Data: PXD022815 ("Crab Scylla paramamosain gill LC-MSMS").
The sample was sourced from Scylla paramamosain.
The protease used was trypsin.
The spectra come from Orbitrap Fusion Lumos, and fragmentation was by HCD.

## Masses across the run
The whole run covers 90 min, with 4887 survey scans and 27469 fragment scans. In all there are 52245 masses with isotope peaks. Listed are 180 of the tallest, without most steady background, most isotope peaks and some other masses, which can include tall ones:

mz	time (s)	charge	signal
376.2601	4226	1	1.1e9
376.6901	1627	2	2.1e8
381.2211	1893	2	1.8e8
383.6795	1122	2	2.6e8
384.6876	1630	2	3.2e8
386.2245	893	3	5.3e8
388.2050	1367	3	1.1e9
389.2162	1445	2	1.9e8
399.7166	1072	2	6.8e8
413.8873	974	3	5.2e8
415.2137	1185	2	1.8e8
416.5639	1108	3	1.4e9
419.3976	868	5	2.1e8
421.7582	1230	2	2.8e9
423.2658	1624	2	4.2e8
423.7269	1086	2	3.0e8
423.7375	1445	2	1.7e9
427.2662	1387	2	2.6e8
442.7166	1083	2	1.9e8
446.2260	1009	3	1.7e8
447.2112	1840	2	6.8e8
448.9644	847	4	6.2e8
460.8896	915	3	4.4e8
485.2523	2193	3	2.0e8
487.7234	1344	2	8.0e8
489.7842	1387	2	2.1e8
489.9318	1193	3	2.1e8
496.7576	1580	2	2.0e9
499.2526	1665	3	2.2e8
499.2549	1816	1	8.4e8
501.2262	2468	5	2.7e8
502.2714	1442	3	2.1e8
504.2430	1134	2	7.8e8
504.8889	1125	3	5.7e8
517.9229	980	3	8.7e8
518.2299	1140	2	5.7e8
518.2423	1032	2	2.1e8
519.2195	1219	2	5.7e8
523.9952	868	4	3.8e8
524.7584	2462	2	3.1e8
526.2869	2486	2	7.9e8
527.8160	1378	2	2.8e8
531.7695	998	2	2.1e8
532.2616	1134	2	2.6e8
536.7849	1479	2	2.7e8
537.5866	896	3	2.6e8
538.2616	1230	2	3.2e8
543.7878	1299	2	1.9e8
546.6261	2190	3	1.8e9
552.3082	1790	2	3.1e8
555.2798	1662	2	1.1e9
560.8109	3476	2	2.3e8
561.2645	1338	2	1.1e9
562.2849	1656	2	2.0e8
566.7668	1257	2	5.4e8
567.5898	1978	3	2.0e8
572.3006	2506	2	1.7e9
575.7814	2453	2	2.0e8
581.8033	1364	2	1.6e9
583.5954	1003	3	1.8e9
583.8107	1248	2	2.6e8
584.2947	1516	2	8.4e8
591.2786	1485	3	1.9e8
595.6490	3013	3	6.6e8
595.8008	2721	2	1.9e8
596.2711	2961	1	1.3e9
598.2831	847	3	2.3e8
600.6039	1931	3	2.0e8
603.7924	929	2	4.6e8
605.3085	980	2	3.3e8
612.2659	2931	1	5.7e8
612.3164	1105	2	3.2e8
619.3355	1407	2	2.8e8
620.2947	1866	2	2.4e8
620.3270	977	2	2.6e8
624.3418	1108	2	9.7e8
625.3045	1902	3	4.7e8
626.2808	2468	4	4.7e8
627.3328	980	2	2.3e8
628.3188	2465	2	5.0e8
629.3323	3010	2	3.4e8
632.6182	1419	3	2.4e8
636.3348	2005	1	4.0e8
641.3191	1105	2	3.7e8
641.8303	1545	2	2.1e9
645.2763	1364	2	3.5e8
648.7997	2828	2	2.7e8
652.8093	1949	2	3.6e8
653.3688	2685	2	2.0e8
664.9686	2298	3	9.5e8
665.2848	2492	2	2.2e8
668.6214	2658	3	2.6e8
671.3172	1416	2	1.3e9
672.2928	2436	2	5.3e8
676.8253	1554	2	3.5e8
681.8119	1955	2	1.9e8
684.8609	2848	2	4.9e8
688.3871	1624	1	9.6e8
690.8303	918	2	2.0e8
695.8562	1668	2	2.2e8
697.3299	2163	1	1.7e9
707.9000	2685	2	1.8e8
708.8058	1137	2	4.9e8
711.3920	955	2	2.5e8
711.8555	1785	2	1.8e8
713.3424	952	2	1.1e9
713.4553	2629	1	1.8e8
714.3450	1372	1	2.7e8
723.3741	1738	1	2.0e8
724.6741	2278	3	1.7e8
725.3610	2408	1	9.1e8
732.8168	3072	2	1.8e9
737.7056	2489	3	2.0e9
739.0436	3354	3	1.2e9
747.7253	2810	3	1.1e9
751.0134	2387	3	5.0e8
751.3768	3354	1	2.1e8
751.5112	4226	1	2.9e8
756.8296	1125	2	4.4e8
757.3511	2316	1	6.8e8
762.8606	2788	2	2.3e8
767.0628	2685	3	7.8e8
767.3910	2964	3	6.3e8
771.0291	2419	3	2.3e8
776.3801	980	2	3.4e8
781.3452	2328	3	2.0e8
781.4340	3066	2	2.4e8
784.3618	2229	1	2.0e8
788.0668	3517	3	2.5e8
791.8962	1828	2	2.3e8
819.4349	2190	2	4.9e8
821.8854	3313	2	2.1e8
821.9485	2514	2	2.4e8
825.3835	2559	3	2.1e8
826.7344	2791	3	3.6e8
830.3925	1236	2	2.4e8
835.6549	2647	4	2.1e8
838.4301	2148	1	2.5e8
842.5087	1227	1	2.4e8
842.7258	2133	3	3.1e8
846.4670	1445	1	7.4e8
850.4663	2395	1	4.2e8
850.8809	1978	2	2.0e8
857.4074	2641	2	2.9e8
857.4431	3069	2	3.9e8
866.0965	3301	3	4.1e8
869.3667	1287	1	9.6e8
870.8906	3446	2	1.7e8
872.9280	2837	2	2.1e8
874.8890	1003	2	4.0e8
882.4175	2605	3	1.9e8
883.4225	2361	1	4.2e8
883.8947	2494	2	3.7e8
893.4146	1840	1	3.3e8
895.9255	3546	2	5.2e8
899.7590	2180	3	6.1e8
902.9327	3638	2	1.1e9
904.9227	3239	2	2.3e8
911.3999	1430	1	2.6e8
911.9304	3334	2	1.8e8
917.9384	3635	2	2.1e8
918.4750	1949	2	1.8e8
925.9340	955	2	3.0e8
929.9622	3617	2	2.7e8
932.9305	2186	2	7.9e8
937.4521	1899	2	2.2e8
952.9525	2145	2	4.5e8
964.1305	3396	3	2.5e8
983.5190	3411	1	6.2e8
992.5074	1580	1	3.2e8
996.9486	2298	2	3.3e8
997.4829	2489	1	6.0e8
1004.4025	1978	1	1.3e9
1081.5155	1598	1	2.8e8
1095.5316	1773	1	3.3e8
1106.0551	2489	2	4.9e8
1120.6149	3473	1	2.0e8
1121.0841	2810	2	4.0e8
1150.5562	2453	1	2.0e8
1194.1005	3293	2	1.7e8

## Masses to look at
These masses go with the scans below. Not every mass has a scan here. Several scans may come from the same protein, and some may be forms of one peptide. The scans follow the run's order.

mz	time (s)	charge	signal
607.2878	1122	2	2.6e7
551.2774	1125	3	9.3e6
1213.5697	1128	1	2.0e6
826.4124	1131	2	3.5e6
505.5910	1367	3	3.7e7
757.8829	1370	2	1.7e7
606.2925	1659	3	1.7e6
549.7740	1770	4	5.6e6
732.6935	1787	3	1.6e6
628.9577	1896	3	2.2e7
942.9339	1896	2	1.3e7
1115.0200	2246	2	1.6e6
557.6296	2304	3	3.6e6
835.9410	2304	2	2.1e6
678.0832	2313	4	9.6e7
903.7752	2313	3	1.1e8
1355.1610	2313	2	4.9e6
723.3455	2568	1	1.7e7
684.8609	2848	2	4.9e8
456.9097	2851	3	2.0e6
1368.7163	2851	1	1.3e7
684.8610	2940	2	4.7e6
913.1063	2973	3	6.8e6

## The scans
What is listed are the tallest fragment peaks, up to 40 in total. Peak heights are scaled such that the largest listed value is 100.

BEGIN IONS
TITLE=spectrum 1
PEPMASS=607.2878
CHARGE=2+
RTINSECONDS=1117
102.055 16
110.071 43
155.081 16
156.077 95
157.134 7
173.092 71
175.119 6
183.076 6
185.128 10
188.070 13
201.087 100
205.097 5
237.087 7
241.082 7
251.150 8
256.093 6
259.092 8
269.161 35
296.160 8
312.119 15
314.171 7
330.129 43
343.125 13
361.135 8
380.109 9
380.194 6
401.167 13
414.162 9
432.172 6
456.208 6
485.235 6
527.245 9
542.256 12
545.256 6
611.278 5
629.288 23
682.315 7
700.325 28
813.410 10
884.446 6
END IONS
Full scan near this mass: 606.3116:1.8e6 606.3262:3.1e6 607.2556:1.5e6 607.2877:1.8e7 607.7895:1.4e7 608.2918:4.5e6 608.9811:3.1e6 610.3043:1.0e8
Peak labels: 156.077 y1 +H, 269.161 y2 +L, 485.235 y4 +SE, 542.256 y5 +G, 629.288 y6 +S, 700.325 y7 +A, 813.410 y8 +L, 884.446 y9 +A, 201.087 b2 +AE, 330.129 b3 +E, 401.167 b4 +A, 251.150 y2-H2O, 380.194 y3-H2O, 611.278 y6-H2O, 682.315 y7-H2O, 183.076 b2-H2O, 312.119 b3-H2O, 173.092 a2, 157.134 internal AL-CO, 185.128 internal AL, 241.082 internal EE-H2O, 259.092 internal EE, 296.160 internal EAL-H2O, 314.171 internal EAL, 361.135 internal SGSE, 102.055 imm(E), 110.071 imm(H)
Suggested sequence: AEEALASGSELH (confident)
Protein: Hemocyanin subunit 1 (A0A0U1ZVT9)

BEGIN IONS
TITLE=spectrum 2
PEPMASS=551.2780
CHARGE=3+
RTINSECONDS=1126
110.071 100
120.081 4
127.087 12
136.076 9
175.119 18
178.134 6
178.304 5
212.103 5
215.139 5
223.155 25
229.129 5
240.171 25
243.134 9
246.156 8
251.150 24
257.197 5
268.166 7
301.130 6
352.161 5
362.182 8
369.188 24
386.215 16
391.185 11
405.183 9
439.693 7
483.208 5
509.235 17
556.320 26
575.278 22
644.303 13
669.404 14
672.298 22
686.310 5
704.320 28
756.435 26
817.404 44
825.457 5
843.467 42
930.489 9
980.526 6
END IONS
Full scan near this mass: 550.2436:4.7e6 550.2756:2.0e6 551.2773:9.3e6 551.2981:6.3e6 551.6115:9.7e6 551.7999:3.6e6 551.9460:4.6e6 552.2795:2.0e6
Peak labels: 175.119 y1 +R, 386.215 y3 +PN, 556.320 y5 +GL, 669.404 y6 +L, 756.435 y7 +S, 843.467 y8 +S, 980.526 y9 +H, 251.150 b2 +HL, 509.235 b4 +EE, 672.298 b5 +Y, 405.183 b6^2+ +H, 369.188 y3-NH3, 825.457 y8-H2O, 362.182 b3-H2O, 439.693 b7-H2O^2+, 483.208 b8-H2O^2+, 223.155 a2, 644.303 a5, 212.103 internal PN, 215.139 internal LE-CO, 243.134 internal LE, 268.166 internal GLP, 301.130 internal YH, 110.071 imm(H), 136.076 imm(Y)
Suggested sequence: HLEEYHSSLGLPNR (confident)
Protein: Hemocyanin subunit 1 (A0A0U1ZVT9)

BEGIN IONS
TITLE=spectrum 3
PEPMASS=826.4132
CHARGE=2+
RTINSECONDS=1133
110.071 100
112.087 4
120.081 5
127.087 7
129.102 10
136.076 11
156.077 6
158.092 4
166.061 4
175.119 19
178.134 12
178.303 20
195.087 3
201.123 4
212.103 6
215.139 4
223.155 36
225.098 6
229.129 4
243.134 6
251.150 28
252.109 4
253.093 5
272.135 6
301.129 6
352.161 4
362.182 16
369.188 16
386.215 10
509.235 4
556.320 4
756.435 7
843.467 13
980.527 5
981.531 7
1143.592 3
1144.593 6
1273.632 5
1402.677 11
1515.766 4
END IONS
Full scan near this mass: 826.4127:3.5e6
Same neutral mass as scan 2, at another charge and at about the same time. The peaks in common include that scan's b2, b4, y1, y3, y5, y7, y8 and y9.
Peak labels: 175.119 y1 +R, 386.215 y3 +PN, 556.320 y5 +GL, 756.435 y7 +SL, 843.467 y8 +S, 980.527 y9 +H, 1143.592 y10 +Y, 251.150 b2 +HL, 509.235 b4 +EE, 158.092 y1-NH3, 272.135 y2-NH3, 369.188 y3-NH3, 362.182 b3-H2O, 223.155 a2, 201.123 internal SL, 212.103 internal PN, 215.139 internal LE-CO, 225.098 internal HS, 243.134 internal LE, 301.129 internal YH, 110.071 imm(H), 112.087 imm(R-NH3), 136.076 imm(Y)
Suggested sequence: HLEEYHSSLGLPNR (confident)
Protein: Hemocyanin subunit 1 (A0A0U1ZVT9)

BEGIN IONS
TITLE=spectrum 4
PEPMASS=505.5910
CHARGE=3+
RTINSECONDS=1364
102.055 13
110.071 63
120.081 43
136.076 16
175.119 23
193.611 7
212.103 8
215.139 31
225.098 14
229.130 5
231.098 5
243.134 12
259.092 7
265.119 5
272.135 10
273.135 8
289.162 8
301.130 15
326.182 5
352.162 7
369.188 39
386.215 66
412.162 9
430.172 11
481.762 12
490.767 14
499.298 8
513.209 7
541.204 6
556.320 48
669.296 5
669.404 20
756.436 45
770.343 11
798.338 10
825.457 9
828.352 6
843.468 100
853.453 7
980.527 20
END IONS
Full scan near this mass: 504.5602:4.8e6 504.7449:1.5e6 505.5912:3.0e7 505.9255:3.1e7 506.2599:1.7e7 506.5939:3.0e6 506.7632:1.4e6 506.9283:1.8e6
Relative to scan 3, the neutral mass is about 137.06 Da lighter. Shared peaks include scan 3's y1, y3, y5, y7, y8 and y9.
Peak labels: 175.119 y1 +R, 289.162 y2 +N, 386.215 y3 +P, 193.611 y3^2+, 499.298 y4 +L, 556.320 y5 +G, 669.404 y6 +L, 756.436 y7 +S, 843.468 y8 +S, 980.527 y9 +H, 490.767 y9^2+, 243.134 b2 +LE, 272.135 y2-NH3, 369.188 y3-NH3, 825.457 y8-H2O, 481.762 y9-H2O^2+, 828.352 b7-H2O, 215.139 a2, 212.103 internal PN, 225.098 internal HS, 231.098 internal EE-CO, 259.092 internal EE, 273.135 internal YH-CO, 301.130 internal YH, 412.162 internal EYH-H2O, 430.172 internal EYH, 102.055 imm(E), 110.071 imm(H), 136.076 imm(Y)
Suggested sequence: LEEYHSSLGLPNR (confident)
Protein: Hemocyanin subunit 1 (A0A0U1ZVT9)

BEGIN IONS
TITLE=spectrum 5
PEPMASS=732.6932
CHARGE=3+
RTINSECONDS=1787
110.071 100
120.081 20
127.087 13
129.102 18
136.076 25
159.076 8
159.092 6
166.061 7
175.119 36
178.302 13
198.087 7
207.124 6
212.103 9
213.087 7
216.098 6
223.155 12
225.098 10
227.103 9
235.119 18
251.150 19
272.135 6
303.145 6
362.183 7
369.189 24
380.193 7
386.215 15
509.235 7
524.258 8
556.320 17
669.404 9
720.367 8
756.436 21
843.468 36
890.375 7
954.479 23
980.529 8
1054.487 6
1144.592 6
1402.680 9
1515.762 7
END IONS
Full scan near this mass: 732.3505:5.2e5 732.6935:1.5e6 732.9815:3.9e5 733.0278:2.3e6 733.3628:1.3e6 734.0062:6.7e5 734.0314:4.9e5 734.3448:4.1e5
Against scan 2, this peptide measures about 544.25 Da heavier. Shared peaks include scan 2's y1, y3, y5, y6, y7, y8 and y9.
Peak labels: 175.119 y1 +R, 386.215 y3 +PN, 556.320 y5 +GL, 669.404 y6 +L, 756.436 y7 +S, 843.468 y8 +S, 980.529 y9 +H, 159.076 b2 +AS, 216.098 b3 +G, 272.135 y2-NH3, 369.189 y3-NH3, 198.087 b3-H2O, 212.103 internal PN, 223.155 internal LH-CO, 225.098 internal HS, 251.150 internal LH, 362.183 internal ELH-H2O, 380.193 internal ELH, 509.235 internal HLEE, 110.071 imm(H), 136.076 imm(Y)
Suggested sequence: ASGSELHLEEYHSSLGLPNR (confident)
Protein: Hemocyanin subunit 1 (A0A0U1ZVT9)

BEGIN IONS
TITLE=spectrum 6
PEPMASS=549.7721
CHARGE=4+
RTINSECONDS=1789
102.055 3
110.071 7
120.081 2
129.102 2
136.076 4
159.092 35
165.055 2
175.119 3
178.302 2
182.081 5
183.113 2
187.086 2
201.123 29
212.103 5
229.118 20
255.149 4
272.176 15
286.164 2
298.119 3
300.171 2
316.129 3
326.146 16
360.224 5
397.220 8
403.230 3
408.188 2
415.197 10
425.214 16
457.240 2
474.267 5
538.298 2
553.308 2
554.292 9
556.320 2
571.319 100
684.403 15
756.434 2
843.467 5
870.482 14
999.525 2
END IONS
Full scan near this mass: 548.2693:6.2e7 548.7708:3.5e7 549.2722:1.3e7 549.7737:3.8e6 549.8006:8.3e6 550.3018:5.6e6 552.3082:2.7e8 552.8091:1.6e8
The same neutral mass as scan 5, in a different charge state and at about the same time. The peaks in common include scan 5's y1, y5, y7 and y8.
Peak labels: 175.119 y1 +R, 556.320 y5, 756.434 y7 +SL, 843.467 y8 +S, 102.055 imm(E), 110.071 imm(H), 136.076 imm(Y)
Suggested sequence: ASGSELHLEEYHSSLGLPNR (possible)
Protein: Hemocyanin subunit 1 (A0A0U1ZVT9), if the peptide is right

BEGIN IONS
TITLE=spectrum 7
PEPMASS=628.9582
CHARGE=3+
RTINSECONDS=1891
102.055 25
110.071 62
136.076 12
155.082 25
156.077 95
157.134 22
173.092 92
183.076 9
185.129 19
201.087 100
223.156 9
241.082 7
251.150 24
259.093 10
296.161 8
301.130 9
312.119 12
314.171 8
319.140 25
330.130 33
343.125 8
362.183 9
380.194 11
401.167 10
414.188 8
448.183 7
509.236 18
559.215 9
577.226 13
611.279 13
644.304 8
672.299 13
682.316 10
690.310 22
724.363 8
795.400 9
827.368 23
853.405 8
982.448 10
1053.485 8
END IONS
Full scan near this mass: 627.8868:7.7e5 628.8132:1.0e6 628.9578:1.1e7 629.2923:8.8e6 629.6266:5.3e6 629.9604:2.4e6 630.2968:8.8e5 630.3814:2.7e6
Relative to scan 1, the neutral mass is about 671.29 Da heavier. The peaks in common include scan 1's b2, b3, b4 and y1.
Peak labels: 156.077 y1 +H, 319.140 y2 +Y, 448.183 y3 +E, 577.226 y4 +E, 690.310 y5 +L, 827.368 y6 +H, 414.188 y6^2+, 201.087 b2 +AE, 330.130 b3 +E, 401.167 b4 +A, 301.130 y2-H2O, 559.215 y4-H2O, 672.299 y5-H2O, 183.076 b2-H2O, 312.119 b3-H2O, 173.092 a2, 157.134 internal AL-CO, 185.129 internal AL, 223.156 internal LH-CO, 241.082 internal EE-H2O, 251.150 internal LH, 259.093 internal EE, 296.161 internal EAL-H2O, 314.171 internal EAL, 362.183 internal ELH-H2O, 380.194 internal ELH, 509.236 internal HLEE, 102.055 imm(E), 110.071 imm(H), 136.076 imm(Y)
Suggested sequence: AEEALASGSELHLEEYH (confident)
Protein: Hemocyanin subunit 1 (A0A0U1ZVT9)

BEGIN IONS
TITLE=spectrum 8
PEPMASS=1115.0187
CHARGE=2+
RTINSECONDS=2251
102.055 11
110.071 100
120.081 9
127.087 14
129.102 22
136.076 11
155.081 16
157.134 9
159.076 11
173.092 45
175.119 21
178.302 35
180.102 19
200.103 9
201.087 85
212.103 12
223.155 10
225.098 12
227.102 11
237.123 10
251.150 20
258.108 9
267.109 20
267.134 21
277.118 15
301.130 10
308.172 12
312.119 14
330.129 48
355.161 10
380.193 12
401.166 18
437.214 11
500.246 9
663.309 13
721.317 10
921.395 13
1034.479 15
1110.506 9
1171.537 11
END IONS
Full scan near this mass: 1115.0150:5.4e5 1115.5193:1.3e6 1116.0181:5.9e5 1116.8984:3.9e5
Relative to scan 7, this peptide measures about 344.17 Da heavier. Recurring here: that scan's b2, b3 and b4. Shifted by that mass: scan 7's y1 to 500.246 (y5 here), y2 to 663.309 (y6 here), y4 to 921.395 (y8 here), y5 to 1034.479 (y9 here), y6 to 1171.537 (y10 here).
Peak labels: 500.246 y5, 663.309 y6 +Y, 921.395 y8 +EE, 1034.479 y9 +L, 1171.537 y10 +H, 201.087 b2 +AE, 330.129 b3 +E, 401.166 b4 +A, 312.119 b3-H2O, 173.092 a2, 159.076 internal AS, 223.155 internal LH-CO, 225.098 internal HS, 251.150 internal LH, 301.130 internal YH, 380.193 internal ELH, 102.055 imm(E), 110.071 imm(H), 136.076 imm(Y)
Suggested sequence: AEEALASGSELHLEEYHSSLG (probable)
Protein: Hemocyanin subunit 1 (A0A0U1ZVT9)

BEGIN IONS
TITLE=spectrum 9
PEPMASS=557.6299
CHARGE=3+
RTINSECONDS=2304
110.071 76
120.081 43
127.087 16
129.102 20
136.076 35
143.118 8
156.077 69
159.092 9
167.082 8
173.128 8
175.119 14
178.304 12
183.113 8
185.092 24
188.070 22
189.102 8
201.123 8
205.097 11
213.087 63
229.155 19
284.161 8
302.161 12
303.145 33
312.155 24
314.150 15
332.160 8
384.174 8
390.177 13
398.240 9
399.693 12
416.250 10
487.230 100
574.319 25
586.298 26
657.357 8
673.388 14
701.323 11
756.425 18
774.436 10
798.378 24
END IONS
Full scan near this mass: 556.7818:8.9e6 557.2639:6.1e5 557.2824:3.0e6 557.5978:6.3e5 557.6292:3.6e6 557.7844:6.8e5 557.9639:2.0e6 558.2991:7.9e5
Peak labels: 156.077 y1 +H, 303.145 y2 +F, 390.177 y3 +S, 487.230 y4 +P, 586.298 y5 +V, 701.323 y6 +D, 798.378 y7 +P, 399.693 y7^2+, 416.250 b4, 574.319 b6 +SA, 673.388 b7 +V, 774.436 b8 +T, 398.240 b4-H2O, 756.425 b8-H2O, 167.082 internal PS-H2O, 173.128 internal LS-CO, 183.113 internal LS-H2O, 185.092 internal PS, 201.123 internal LS, 213.087 internal PD, 284.161 internal VPS, 312.155 internal VPD, 314.150 internal PSF-H2O, 332.160 internal PSF, 110.071 imm(H), 120.081 imm(F)
Suggested sequence: SSKLSAVTVPDVPSFH (confident)
Protein: Hemocyanin subunit 1 (A0A0U1ZVT9)

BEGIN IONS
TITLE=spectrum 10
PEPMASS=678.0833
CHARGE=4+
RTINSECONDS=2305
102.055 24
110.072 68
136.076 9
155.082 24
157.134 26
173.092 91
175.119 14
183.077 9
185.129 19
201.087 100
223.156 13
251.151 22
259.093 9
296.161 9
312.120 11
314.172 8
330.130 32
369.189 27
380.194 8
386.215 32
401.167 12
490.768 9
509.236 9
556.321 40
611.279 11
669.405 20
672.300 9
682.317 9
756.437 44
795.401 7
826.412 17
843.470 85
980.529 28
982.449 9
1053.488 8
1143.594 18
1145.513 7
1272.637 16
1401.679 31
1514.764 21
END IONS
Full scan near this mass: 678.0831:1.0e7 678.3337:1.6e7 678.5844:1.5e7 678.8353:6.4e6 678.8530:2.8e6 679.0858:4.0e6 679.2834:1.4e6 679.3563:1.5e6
Relative to scan 8, the neutral mass is about 480.28 Da heavier. The peaks in common include that scan's b2, b3 and b4. Shifted by that mass: that scan's y5 to 980.529 (y9 here), y6 to 1143.594 (y10 here), y8 to 1401.679 (y12 here), y9 to 1514.764 (y13 here).
Peak labels: 175.119 y1 +R, 386.215 y3 +PN, 556.321 y5 +GL, 669.405 y6 +L, 756.437 y7 +S, 843.470 y8 +S, 980.529 y9 +H, 490.768 y9^2+, 1143.594 y10 +Y, 1272.637 y11 +E, 1401.679 y12 +E, 1514.764 y13 +L, 826.412 y14^2+ +H, 201.087 b2 +AE, 330.130 b3 +E, 401.167 b4 +A, 369.189 y3-NH3, 183.077 b2-H2O, 312.120 b3-H2O, 173.092 a2, 157.134 internal AL-CO, 185.129 internal AL, 223.156 internal LH-CO, 251.151 internal LH, 259.093 internal EE, 296.161 internal EAL-H2O, 314.172 internal EAL, 380.194 internal ELH, 509.236 internal HLEE, 102.055 imm(E), 110.072 imm(H), 136.076 imm(Y)
Suggested sequence: AEEALASGSELHLEEYHSSLGLPNR (confident)
Protein: Hemocyanin subunit 1 (A0A0U1ZVT9)

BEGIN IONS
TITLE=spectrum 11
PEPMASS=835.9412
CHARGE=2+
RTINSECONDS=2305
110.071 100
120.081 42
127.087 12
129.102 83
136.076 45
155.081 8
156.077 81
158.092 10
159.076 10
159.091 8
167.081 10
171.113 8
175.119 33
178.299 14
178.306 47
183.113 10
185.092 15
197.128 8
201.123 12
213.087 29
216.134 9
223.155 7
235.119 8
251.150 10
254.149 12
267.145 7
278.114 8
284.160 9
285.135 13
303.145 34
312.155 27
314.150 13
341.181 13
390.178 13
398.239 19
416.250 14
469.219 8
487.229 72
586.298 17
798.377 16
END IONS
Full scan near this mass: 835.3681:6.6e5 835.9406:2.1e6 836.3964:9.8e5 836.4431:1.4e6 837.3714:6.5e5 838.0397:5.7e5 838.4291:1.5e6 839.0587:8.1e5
Same neutral mass as scan 9, in a different charge state and at about the same time. Recurring here: that scan's b4, y1, y2, y3, y4, y5 and y7.
Peak labels: 156.077 y1 +H, 303.145 y2 +F, 390.178 y3 +S, 487.229 y4 +P, 586.298 y5 +V, 798.377 y7 +PD, 416.250 b4, 285.135 y2-H2O, 469.219 y4-H2O, 398.239 b4-H2O, 159.076 internal SA, 167.081 internal PS-H2O, 171.113 internal AV, 183.113 internal LS-H2O, 185.092 internal PS, 197.128 internal VP, 201.123 internal LS, 213.087 internal PD, 216.134 internal SK, 284.160 internal VPS, 312.155 internal VPD, 110.071 imm(H), 120.081 imm(F)
Suggested sequence: SSKLSAVTVPDVPSFH (probable)
Protein: Hemocyanin subunit 1 (A0A0U1ZVT9)

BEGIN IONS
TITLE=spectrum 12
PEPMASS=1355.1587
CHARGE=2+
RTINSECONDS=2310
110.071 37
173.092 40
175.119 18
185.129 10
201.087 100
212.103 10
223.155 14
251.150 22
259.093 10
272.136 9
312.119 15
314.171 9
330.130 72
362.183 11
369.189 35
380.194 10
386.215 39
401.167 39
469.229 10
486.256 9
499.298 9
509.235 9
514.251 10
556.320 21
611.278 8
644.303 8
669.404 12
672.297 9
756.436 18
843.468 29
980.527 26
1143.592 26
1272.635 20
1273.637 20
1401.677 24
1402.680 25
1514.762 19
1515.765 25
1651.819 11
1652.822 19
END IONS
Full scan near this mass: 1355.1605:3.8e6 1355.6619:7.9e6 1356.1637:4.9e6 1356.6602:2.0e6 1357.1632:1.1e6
Same neutral mass as scan 10, at another charge and at about the same time. Recurring here: that scan's y6, y7, y8, y9, y10, y11, y12 and y13.
Peak labels: 175.119 y1 +R, 386.215 y3 +PN, 499.298 y4 +L, 556.320 y5 +G, 669.404 y6 +L, 756.436 y7 +S, 843.468 y8 +S, 980.527 y9 +H, 1143.592 y10 +Y, 1272.635 y11 +E, 1401.677 y12 +E, 1514.762 y13 +L, 1651.819 y14 +H, 201.087 b2 +AE, 330.130 b3 +E, 401.167 b4 +A, 514.251 b5 +L, 272.136 y2-NH3, 369.189 y3-NH3, 312.119 b3-H2O, 173.092 a2, 486.256 a5, 185.129 internal AL, 212.103 internal PN, 223.155 internal LH-CO, 251.150 internal LH, 259.093 internal EE, 314.171 internal EAL, 362.183 internal ELH-H2O, 380.194 internal ELH, 509.235 internal HLEE, 110.071 imm(H), 1273.637 y11 iso1, 1402.680 y12 iso1, 1515.765 y13 iso1, 1652.822 y14 iso1
Suggested sequence: AEEALASGSELHLEEYHSSLGLPNR (confident)
Protein: Hemocyanin subunit 1 (A0A0U1ZVT9)

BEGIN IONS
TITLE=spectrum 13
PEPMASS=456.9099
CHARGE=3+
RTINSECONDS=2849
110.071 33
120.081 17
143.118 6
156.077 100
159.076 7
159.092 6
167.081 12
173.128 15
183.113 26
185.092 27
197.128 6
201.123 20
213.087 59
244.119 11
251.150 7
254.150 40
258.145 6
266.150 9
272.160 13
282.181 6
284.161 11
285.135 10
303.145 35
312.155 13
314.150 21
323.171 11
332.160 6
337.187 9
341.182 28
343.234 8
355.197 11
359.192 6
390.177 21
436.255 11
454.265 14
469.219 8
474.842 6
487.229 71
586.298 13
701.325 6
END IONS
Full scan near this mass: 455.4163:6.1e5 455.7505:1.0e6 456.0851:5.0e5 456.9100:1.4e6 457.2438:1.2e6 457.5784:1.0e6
Relative to scan 11, the neutral mass is about 302.16 Da lighter. The peaks in common include that scan's y1, y2, y3, y4 and y5.
Peak labels: 156.077 y1 +H, 303.145 y2 +F, 390.177 y3 +S, 487.229 y4 +P, 244.119 y4^2+, 586.298 y5 +V, 701.325 y6 +D, 201.123 b2 +LS, 272.160 b3 +A, 285.135 y2-H2O, 469.219 y4-H2O, 183.113 b2-H2O, 254.150 b3-H2O, 454.265 b5-H2O, 173.128 a2, 159.076 internal SA, 167.081 internal PS-H2O, 185.092 internal PS, 197.128 internal VP, 213.087 internal PD, 258.145 internal SAV, 266.150 internal VPS-H2O, 284.161 internal VPS, 312.155 internal VPD, 314.150 internal PSF-H2O, 332.160 internal PSF, 359.192 internal SAVT, 110.071 imm(H), 120.081 imm(F)
Suggested sequence: LSAVTVPDVPSFH (confident)
Protein: Hemocyanin subunit 1 (A0A0U1ZVT9)

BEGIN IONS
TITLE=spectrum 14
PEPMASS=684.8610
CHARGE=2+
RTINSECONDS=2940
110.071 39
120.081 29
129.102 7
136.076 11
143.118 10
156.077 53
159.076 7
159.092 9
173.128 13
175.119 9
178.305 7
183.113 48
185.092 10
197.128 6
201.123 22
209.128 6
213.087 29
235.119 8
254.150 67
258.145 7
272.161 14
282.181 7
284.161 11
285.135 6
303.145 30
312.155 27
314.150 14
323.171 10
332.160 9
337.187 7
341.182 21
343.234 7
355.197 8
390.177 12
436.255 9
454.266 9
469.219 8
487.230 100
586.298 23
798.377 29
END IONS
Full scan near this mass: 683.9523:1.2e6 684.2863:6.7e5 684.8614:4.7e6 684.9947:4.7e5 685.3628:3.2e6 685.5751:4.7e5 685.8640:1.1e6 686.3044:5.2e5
The same neutral mass as scan 13, at another charge, but 2 min later. Shared peaks include scan 13's b2, b3, y1, y2, y3, y4 and y5.
Peak labels: 156.077 y1 +H, 303.145 y2 +F, 390.177 y3 +S, 487.230 y4 +P, 586.298 y5 +V, 798.377 y7 +PD, 201.123 b2 +LS, 272.161 b3 +A, 285.135 y2-H2O, 469.219 y4-H2O, 183.113 b2-H2O, 254.150 b3-H2O, 454.266 b5-H2O, 173.128 a2, 159.076 internal SA, 185.092 internal PS, 197.128 internal VP, 213.087 internal PD, 258.145 internal SAV, 284.161 internal VPS, 312.155 internal VPD, 314.150 internal PSF-H2O, 332.160 internal PSF, 110.071 imm(H), 120.081 imm(F)
Suggested sequence: LSAVTVPDVPSFH (confident)
Protein: Hemocyanin subunit 1 (A0A0U1ZVT9)

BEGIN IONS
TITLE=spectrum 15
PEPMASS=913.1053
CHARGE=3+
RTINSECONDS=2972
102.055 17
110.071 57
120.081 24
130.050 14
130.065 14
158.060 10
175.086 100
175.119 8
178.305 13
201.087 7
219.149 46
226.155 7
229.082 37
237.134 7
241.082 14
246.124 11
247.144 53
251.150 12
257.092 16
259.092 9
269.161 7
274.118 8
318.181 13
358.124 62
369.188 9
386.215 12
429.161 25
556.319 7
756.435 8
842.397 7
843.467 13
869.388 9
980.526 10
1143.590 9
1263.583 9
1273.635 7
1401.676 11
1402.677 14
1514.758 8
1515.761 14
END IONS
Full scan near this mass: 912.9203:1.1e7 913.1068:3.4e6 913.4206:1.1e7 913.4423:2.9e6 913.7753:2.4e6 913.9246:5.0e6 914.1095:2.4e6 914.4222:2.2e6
Compared with scan 10, this peptide measures about 27.99 Da heavier. Recurring here: that scan's y3, y5, y7, y8, y9, y10, y12 and y13. Shifted by that mass: scan 10's b2 to 229.082, b3 to 358.124, b4 to 429.161.
Peak labels: 175.119 y1 +R, 386.215 y3 +PN, 556.319 y5 +GL, 756.435 y7 +SL, 843.467 y8 +S, 980.526 y9 +H, 1143.590 y10 +Y, 1401.676 y12 +EE, 1514.758 y13 +L, 229.082 b2 +(+27.99)-AE, 358.124 b3 +E, 429.161 b4 +A, 369.188 y3-NH3, 201.087 a2, 102.055 imm(E), 110.071 imm(H), 1402.677 y12 iso1, 1515.761 y13 iso1
Suggested sequence: (+27.99)-AEEALASGSELHLEEYHSSLGLPNR (probable)
Protein: Hemocyanin subunit 1 (A0A0U1ZVT9)

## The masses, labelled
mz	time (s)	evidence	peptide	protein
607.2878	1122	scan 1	AEEALASGSELH	Hemocyanin subunit 1 (A0A0U1ZVT9)
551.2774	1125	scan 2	HLEEYHSSLGLPNR	Hemocyanin subunit 1 (A0A0U1ZVT9)
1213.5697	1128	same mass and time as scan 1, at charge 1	AEEALASGSELH	Hemocyanin subunit 1 (A0A0U1ZVT9)
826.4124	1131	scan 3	HLEEYHSSLGLPNR	Hemocyanin subunit 1 (A0A0U1ZVT9)
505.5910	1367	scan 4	LEEYHSSLGLPNR	Hemocyanin subunit 1 (A0A0U1ZVT9)
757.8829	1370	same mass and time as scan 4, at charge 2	LEEYHSSLGLPNR	Hemocyanin subunit 1 (A0A0U1ZVT9)
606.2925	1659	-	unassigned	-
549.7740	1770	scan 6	ASGSELHLEEYHSSLGLPNR (uncertain)	Hemocyanin subunit 1 (A0A0U1ZVT9), if the peptide is right
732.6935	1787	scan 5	ASGSELHLEEYHSSLGLPNR	Hemocyanin subunit 1 (A0A0U1ZVT9)
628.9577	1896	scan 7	AEEALASGSELHLEEYH	Hemocyanin subunit 1 (A0A0U1ZVT9)
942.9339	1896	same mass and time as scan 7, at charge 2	AEEALASGSELHLEEYH	Hemocyanin subunit 1 (A0A0U1ZVT9)
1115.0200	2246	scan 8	AEEALASGSELHLEEYHSSLG	Hemocyanin subunit 1 (A0A0U1ZVT9)
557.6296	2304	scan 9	SSKLSAVTVPDVPSFH	Hemocyanin subunit 1 (A0A0U1ZVT9)
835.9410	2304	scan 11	SSKLSAVTVPDVPSFH	Hemocyanin subunit 1 (A0A0U1ZVT9)
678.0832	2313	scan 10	AEEALASGSELHLEEYHSSLGLPNR	Hemocyanin subunit 1 (A0A0U1ZVT9)
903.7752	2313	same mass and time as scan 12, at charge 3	AEEALASGSELHLEEYHSSLGLPNR	Hemocyanin subunit 1 (A0A0U1ZVT9)
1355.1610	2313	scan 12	AEEALASGSELHLEEYHSSLGLPNR	Hemocyanin subunit 1 (A0A0U1ZVT9)
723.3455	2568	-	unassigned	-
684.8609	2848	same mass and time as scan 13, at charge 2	LSAVTVPDVPSFH	Hemocyanin subunit 1 (A0A0U1ZVT9)
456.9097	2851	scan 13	LSAVTVPDVPSFH	Hemocyanin subunit 1 (A0A0U1ZVT9)
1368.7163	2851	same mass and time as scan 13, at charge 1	LSAVTVPDVPSFH	Hemocyanin subunit 1 (A0A0U1ZVT9)
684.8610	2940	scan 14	LSAVTVPDVPSFH	Hemocyanin subunit 1 (A0A0U1ZVT9)
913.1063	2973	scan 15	(+27.99)-AEEALASGSELHLEEYHSSLGLPNR	Hemocyanin subunit 1 (A0A0U1ZVT9)

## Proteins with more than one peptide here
- Scans 1, 2, 3, 4, 5, 7, 8, 9, 10, 11, 12, 13, 14 and 15: 9 peptides of Hemocyanin subunit 1 (A0A0U1ZVT9). These scans cover residues 545-560 and 566-590 of its 676 residues. Scan 6 may belong here too.